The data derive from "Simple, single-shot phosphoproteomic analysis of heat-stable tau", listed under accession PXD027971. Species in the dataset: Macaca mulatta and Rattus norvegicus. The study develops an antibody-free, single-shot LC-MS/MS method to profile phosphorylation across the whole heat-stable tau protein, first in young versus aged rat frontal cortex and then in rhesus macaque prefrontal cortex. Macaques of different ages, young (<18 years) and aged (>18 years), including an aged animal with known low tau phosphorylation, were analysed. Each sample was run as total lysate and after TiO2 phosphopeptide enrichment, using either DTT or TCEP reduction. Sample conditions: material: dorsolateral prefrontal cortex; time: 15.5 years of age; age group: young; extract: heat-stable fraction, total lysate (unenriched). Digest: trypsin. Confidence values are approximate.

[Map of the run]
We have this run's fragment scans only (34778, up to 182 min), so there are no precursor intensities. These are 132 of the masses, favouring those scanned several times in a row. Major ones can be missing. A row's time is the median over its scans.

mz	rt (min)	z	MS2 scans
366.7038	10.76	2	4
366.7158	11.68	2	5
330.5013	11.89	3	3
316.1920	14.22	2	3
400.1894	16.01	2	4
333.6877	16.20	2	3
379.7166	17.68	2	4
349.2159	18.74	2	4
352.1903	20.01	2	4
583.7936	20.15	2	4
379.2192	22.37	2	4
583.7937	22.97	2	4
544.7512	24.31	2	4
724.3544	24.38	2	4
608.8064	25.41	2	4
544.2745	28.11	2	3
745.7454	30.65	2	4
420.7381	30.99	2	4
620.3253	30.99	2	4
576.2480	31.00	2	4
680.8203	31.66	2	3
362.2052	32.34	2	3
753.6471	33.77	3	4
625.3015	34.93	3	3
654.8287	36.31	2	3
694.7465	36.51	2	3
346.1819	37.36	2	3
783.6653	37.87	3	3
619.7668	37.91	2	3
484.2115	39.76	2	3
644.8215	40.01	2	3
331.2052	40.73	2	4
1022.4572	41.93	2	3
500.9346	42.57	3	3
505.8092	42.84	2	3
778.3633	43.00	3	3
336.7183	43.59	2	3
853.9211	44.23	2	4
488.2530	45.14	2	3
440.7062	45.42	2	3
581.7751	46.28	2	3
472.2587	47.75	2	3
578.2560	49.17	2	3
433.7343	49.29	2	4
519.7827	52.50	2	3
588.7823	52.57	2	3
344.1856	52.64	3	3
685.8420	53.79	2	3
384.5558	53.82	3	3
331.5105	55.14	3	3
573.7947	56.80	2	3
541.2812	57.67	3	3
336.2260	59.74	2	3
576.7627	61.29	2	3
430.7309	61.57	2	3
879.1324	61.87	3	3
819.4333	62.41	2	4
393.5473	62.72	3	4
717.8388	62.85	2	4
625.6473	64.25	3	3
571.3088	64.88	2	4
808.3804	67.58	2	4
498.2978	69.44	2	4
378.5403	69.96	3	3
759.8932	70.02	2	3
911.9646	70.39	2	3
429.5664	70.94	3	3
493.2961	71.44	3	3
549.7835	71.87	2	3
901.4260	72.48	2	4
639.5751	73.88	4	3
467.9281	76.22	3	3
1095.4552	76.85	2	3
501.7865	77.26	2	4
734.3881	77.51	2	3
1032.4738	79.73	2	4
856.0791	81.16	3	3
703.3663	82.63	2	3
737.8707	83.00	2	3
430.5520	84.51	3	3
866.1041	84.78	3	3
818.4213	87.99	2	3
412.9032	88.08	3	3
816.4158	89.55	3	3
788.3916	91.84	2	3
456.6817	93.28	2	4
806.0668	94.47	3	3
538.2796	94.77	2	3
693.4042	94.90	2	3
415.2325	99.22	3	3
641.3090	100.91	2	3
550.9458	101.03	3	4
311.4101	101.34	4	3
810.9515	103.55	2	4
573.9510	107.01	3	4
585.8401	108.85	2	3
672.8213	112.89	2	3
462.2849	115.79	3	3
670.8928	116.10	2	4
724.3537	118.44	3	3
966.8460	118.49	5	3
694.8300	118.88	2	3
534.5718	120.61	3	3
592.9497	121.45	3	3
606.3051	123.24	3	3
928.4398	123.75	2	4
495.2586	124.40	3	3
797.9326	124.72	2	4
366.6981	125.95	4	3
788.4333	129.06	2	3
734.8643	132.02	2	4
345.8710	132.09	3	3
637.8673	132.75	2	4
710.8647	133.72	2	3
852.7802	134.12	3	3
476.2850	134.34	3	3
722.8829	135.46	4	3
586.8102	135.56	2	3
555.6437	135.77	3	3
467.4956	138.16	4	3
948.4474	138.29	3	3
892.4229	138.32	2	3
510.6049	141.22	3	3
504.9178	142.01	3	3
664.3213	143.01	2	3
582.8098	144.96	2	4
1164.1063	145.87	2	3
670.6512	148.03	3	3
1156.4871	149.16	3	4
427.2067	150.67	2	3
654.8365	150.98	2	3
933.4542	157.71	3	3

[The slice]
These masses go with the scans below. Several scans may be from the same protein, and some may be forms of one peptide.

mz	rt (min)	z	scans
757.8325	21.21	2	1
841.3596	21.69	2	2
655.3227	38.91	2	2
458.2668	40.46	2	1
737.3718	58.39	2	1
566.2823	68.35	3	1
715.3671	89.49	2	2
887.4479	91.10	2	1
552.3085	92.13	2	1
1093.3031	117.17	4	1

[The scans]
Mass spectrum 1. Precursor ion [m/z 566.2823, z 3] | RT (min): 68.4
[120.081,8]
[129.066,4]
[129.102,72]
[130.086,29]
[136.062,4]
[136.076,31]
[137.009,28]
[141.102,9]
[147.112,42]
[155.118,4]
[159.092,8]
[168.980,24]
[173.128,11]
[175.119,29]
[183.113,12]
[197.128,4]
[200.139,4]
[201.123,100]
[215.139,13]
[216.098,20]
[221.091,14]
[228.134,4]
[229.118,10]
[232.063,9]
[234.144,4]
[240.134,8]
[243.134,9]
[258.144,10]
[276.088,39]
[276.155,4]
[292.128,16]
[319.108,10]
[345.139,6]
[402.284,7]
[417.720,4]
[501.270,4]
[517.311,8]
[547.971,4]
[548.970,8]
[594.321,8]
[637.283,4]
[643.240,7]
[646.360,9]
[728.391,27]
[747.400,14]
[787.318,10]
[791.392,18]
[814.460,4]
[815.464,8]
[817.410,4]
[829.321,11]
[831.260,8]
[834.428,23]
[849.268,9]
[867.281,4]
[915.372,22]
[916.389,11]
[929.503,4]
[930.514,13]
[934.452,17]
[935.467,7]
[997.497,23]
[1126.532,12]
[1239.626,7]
Sequence: LSQELEYSTEDVKR
ID confidence: confident, 99%
Also possible: -
Fragment ions: y1 175.119, y3 402.284, y4 517.311, y5 646.360, y6 747.400, y7 834.428, y7++ 417.720, y8 997.497, y9 1126.532, y10 1239.626, b2 201.123, y7-NH3 817.410, b2-H2O 183.113, a2 173.128, SQE internal 345.139, imm Y 136.076

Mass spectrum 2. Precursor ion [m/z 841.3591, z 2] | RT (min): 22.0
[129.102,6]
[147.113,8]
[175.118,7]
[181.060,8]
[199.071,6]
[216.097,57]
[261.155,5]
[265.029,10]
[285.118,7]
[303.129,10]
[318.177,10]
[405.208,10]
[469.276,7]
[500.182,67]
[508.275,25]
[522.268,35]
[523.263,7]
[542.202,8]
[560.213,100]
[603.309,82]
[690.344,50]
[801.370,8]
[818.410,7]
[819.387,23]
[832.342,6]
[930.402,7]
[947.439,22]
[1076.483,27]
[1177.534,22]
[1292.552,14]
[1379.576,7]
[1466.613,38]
Sequence: SQSSDTEQQ(+0.98)SPTSGGGK
ID confidence: fairly confident, 95%
Also possible: -
Fragment ions: y1 147.113, y3 261.155, y4 318.177, y5 405.208, y7 603.309, y8 690.344, y9 819.387, y10 947.439, y11 1076.483, y12 1177.534, y13 1292.552, y14 1379.576, y15 1466.613, b2 216.097, b3 303.129, y1-H2O 129.102, y9-H2O 801.370, b2-NH3 199.071, b3-H2O 285.118

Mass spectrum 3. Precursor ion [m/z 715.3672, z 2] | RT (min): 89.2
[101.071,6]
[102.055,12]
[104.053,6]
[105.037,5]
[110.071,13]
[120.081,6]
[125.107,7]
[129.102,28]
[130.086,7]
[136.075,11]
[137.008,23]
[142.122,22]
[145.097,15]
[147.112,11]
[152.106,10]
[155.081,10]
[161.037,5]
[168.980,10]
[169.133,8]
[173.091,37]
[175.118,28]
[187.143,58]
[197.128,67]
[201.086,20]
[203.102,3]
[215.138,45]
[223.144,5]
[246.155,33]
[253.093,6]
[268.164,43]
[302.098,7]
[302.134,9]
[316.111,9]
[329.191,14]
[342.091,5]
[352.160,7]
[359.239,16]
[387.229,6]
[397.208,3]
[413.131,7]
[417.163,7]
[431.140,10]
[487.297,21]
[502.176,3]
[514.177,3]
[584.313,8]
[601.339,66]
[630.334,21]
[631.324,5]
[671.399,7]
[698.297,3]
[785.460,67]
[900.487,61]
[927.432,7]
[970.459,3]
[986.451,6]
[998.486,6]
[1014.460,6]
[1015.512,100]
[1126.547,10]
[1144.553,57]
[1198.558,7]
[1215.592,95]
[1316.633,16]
Sequence: LTAEDDALNQIAR
ID confidence: confident, 99%
Also possible: -
Fragment ions: y1 175.118, y2 246.155, y3 359.239, y4 487.297, y5 601.339, y7 785.460, y8 900.487, y9 1015.512, y10 1144.553, y11 1215.592, y12 1316.633, b2 215.138, y5-NH3 584.313, y9-NH3 998.486, y10-H2O 1126.547, y11-NH3 1198.558, b2-H2O 197.128, b3-H2O 268.164, b4-H2O 397.208, b7-H2O 698.297, a2 187.143, TA-CO internal 145.097, TA-H2O internal 155.081, TA internal 173.091, AE internal 201.086, DDA internal 302.098, TAE internal 302.134, AED internal 316.111, TAED internal 417.163, AEDD internal 431.140, imm Q 101.071, imm E 102.055

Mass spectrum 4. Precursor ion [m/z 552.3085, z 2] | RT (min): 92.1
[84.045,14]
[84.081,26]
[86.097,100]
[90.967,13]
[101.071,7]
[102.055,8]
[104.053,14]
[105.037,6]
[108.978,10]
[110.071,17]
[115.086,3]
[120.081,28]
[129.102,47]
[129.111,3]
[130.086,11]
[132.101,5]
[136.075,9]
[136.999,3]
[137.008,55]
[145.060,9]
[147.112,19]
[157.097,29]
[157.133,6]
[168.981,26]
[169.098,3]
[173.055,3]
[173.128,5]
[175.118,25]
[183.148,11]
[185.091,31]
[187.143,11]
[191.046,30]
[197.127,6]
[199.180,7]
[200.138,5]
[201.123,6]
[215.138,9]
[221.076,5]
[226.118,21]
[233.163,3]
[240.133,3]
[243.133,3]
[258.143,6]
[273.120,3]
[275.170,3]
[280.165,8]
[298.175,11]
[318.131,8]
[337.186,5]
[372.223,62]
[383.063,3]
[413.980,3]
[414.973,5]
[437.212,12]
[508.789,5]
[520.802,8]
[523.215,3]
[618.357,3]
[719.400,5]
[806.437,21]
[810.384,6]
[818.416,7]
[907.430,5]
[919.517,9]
Sequence: SPLSTFVPQK
ID confidence: confident, 99%
Also possible: -
Fragment ions: y1 147.112, y2 275.170, y3 372.223, y5 618.357, y6 719.400, y7 806.437, y8 919.517, y9++ 508.789, b2 185.091, b3 298.175, y1-H2O 129.102, y1-NH3 130.086, y2-NH3 258.143, b3-H2O 280.165, a2 157.097, LS-CO internal 173.128, VP internal 197.127, LS internal 201.123, PQ internal 226.118, imm Q-NH3 84.045, imm K-NH3 84.081, imm L/I 86.097, imm Q 101.071, imm F 120.081

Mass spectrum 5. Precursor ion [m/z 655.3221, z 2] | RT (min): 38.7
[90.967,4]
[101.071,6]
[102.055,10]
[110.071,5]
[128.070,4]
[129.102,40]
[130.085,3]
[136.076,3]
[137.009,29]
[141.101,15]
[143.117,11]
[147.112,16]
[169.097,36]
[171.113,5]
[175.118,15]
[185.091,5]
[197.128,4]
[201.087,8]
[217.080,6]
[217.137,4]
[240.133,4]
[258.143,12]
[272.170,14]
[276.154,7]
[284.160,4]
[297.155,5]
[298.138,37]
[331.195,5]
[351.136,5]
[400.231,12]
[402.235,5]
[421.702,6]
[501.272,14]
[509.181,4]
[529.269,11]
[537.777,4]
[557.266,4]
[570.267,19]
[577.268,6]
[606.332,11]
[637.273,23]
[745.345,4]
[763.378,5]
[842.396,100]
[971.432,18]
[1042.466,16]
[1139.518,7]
Sequence: VAPAQ(+0.98)PSEEGPAR
ID confidence: confident, 99%
Also possible: -
Fragment ions: y1 175.118, y4 400.231, y5 529.269, y7 745.345, y8 842.396, y8++ 421.702, y9 971.432, y10 1042.466, y11 1139.518, y11++ 570.267, b2 171.113, a2 143.117, APA internal 240.133, PAQ(+0.98) internal 298.138, imm E 102.055

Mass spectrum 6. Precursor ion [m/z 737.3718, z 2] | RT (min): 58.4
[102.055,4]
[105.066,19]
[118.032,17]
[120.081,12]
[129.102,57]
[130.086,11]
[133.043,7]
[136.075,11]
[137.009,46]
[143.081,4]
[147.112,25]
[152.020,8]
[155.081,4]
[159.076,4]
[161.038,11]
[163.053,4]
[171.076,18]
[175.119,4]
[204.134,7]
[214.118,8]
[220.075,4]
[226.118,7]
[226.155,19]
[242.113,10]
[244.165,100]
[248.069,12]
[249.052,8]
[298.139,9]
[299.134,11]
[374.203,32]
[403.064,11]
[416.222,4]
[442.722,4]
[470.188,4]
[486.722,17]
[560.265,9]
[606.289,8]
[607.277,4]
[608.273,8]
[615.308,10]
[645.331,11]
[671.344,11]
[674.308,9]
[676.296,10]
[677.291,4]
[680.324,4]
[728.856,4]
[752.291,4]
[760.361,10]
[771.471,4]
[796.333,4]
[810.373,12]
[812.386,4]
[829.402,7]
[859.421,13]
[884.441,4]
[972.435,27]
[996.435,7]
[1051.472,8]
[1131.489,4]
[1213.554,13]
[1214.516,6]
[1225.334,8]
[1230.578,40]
Sequence: KDENKVDGMNVPK
ID confidence: confident, 99%
Also possible: -
Fragment ions: y1 147.112, y2 244.165, y6 645.331, y7 760.361, y8 859.421, b5 615.308, b7 829.402, b10 1131.489, b11 1230.578, y1-H2O 129.102, y1-NH3 130.086, y2-H2O 226.155, b2-H2O 226.118, b4-NH3 470.188, b7-NH3 812.386, b11-NH3 1213.554, b11-NH3++ 607.277, precursor-NH3++ 728.856, imm E 102.055

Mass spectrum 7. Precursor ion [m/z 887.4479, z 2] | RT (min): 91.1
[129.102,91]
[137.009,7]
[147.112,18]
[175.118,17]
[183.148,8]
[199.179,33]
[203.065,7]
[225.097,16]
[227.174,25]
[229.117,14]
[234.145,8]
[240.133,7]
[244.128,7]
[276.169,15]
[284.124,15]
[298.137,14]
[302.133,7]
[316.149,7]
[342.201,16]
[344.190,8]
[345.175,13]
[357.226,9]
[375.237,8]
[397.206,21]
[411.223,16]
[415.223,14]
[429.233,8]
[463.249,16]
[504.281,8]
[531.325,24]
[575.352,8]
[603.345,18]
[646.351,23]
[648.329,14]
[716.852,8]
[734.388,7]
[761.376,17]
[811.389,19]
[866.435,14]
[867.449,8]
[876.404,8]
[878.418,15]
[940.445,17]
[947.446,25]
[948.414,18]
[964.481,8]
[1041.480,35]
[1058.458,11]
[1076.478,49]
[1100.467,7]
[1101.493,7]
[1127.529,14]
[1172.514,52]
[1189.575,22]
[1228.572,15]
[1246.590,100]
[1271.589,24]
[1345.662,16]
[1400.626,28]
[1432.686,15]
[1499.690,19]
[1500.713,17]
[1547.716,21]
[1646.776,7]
Sequence: ILDSVGIEADDDRLDK
ID confidence: confident, 99%
Also possible: -
Fragment ions: y1 147.112, y4 531.325, y5 646.351, y6 761.376, y7 876.404, y8 947.446, y9 1076.478, y10 1189.575, y11 1246.590, y12 1345.662, y13 1432.686, y13++ 716.852, y14 1547.716, b2 227.174, b3 342.201, b4 429.233, y1-H2O 129.102, y2-H2O 244.128, y9-H2O 1058.458, y11-H2O 1228.572, b4-H2O 411.223, a2 199.179, DS internal 203.065, LD internal 229.117, DSV-H2O internal 284.124, LDS-H2O internal 298.137, DSV internal 302.133, LDS internal 316.149

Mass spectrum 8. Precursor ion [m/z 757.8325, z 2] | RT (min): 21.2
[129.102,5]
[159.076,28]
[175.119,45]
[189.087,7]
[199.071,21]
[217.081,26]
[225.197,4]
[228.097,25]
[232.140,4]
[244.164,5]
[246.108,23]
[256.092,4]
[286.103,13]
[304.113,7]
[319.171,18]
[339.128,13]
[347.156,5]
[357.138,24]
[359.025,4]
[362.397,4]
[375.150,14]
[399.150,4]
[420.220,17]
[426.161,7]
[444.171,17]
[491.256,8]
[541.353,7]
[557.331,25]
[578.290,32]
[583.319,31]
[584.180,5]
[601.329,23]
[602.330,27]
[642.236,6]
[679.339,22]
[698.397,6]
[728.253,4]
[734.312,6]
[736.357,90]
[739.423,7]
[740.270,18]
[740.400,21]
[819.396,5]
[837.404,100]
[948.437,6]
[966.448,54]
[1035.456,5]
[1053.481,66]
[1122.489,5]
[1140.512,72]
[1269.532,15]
Sequence: TGSESSQ(+0.98)TGTSATSGR
ID confidence: confident, 99%
Also possible: -
Fragment ions: y1 175.119, y2 232.140, y3 319.171, y4 420.220, y5 491.256, y6 578.290, y7 679.339, y8 736.357, y9 837.404, y10 966.448, y11 1053.481, y12 1140.512, b2 159.076, b3 246.108, b4 375.150, y9-H2O 819.396, y10-H2O 948.437, b3-H2O 228.097, b4-H2O 357.138, b5-H2O 444.171, a4 347.156, TS internal 189.087, SE-H2O internal 199.071, SE internal 217.081, SES-H2O internal 286.103, SES internal 304.113

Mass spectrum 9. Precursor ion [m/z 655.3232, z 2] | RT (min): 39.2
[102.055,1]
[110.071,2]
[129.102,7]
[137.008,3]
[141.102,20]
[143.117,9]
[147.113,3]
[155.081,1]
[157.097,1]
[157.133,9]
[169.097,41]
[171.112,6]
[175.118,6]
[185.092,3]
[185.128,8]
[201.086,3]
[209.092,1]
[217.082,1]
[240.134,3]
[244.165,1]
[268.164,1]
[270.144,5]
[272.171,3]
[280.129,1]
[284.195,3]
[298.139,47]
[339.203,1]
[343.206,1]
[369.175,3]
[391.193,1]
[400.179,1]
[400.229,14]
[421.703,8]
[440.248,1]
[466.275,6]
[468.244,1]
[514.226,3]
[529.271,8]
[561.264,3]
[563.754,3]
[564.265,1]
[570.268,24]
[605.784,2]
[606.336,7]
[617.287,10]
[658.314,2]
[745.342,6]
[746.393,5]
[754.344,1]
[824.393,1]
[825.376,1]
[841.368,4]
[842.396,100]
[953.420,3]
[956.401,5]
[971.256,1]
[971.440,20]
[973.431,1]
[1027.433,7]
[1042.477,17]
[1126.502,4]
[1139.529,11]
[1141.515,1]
The same precursor as scan 5. The peaks in common include that scan's y5, y7, y8, y8++, y9, y10, y11 and y11++.
Sequence: VAPAQ(+0.98)PSEEGPAR
ID confidence: confident, 99%
Also possible: -
Fragment ions: y1 175.118, y3 343.206, y4 400.229, y5 529.271, y6 658.314, y7 745.342, y8 842.396, y8++ 421.703, y9 971.440, y10 1042.477, y11 1139.529, y11++ 570.268, y12++ 605.784, b2 171.112, b3 268.164, b4 339.203, b5 468.244, y8-H2O 824.393, y8-NH3 825.376, y9-H2O 953.420, y11-H2O++ 561.264, a2 143.117, a5 440.248, AP-CO internal 141.102, GP internal 155.081, PS-CO internal 157.097, AP internal 169.097, PS internal 185.092, AQ(+0.98) internal 201.086, SE internal 217.082, APA internal 240.134, PAQ(+0.98) internal 298.139, APAQ(+0.98) internal 369.175, imm E 102.055

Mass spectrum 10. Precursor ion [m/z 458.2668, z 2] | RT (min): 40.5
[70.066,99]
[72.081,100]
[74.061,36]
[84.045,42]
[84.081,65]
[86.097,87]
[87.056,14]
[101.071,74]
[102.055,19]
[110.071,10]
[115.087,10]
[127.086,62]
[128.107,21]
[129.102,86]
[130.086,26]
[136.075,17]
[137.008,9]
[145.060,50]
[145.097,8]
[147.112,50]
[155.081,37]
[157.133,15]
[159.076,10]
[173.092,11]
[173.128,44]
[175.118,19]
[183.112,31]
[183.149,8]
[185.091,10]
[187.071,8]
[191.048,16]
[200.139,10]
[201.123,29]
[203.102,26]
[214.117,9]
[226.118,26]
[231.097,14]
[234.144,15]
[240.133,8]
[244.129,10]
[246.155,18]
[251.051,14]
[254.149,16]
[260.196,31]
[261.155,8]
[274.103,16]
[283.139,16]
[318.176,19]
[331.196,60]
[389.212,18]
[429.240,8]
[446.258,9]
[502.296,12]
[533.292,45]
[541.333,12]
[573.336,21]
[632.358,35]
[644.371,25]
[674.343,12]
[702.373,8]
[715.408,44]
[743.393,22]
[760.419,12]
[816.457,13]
Sequence: VTAAALAGNK
ID confidence: confident, 99%
Also possible: -
Fragment ions: y1 147.112, y2 261.155, y3 318.176, y4 389.212, y5 502.296, y6 573.336, y7 644.371, y8 715.408, y9 816.457, b2 201.123, y1-H2O 129.102, y1-NH3 130.086, y2-NH3 244.129, b2-H2O 183.112, b3-H2O 254.149, a2 173.128, AAA internal 214.117, imm V 72.081, imm T 74.061, imm K-NH3 84.081, imm L/I 86.097, imm N 87.056

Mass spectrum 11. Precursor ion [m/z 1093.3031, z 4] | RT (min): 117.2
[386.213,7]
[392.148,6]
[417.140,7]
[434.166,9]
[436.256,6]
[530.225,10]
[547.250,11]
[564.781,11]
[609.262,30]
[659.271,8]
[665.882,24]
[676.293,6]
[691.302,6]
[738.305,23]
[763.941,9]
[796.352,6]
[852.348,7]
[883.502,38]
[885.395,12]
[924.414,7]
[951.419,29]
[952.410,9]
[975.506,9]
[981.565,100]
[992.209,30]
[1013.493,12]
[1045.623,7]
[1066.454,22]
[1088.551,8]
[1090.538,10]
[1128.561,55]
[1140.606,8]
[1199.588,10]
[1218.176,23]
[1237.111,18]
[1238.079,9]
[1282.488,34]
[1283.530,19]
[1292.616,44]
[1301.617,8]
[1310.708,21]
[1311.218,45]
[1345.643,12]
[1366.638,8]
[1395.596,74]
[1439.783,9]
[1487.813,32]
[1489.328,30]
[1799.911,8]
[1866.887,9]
Sequence: none found

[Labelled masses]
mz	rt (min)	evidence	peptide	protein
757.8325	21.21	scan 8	TGSESSQ(+0.98)TGTSATSGR	EIF4B
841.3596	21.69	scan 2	SQSSDTEQQ(+0.98)SPTSGGGK	EIF4B
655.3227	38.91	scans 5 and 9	VAPAQ(+0.98)PSEEGPAR	EIF4B
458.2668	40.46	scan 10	VTAAALAGNK	TPR
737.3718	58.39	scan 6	KDENKVDGMNVPK	EIF4B
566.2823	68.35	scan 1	LSQELEYSTEDVKR	TPR
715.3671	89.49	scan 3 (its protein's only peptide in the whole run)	LTAEDDALNQIAR	Lrrfip1 (rests on one peptide)
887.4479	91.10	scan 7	ILDSVGIEADDDRLDK	RPLP2 (or a close relative)
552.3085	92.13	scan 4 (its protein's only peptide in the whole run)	SPLSTFVPQK	PCDH9 (rests on one peptide)
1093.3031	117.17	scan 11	unknown	-

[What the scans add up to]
- Scans 1 and 10: 2 peptides of Nucleoprotein TPR (TPR, A0A5F7ZP61). These scans cover residues 210-223 and 1757-1766 of its 2404 residues.
- Scans 2, 5, 6, 8 and 9: 4 peptides of Eukaryotic translation initiation factor 4B (EIF4B, I0FPS4). These scans cover residues 416-431 and 496-538 of its 612 residues.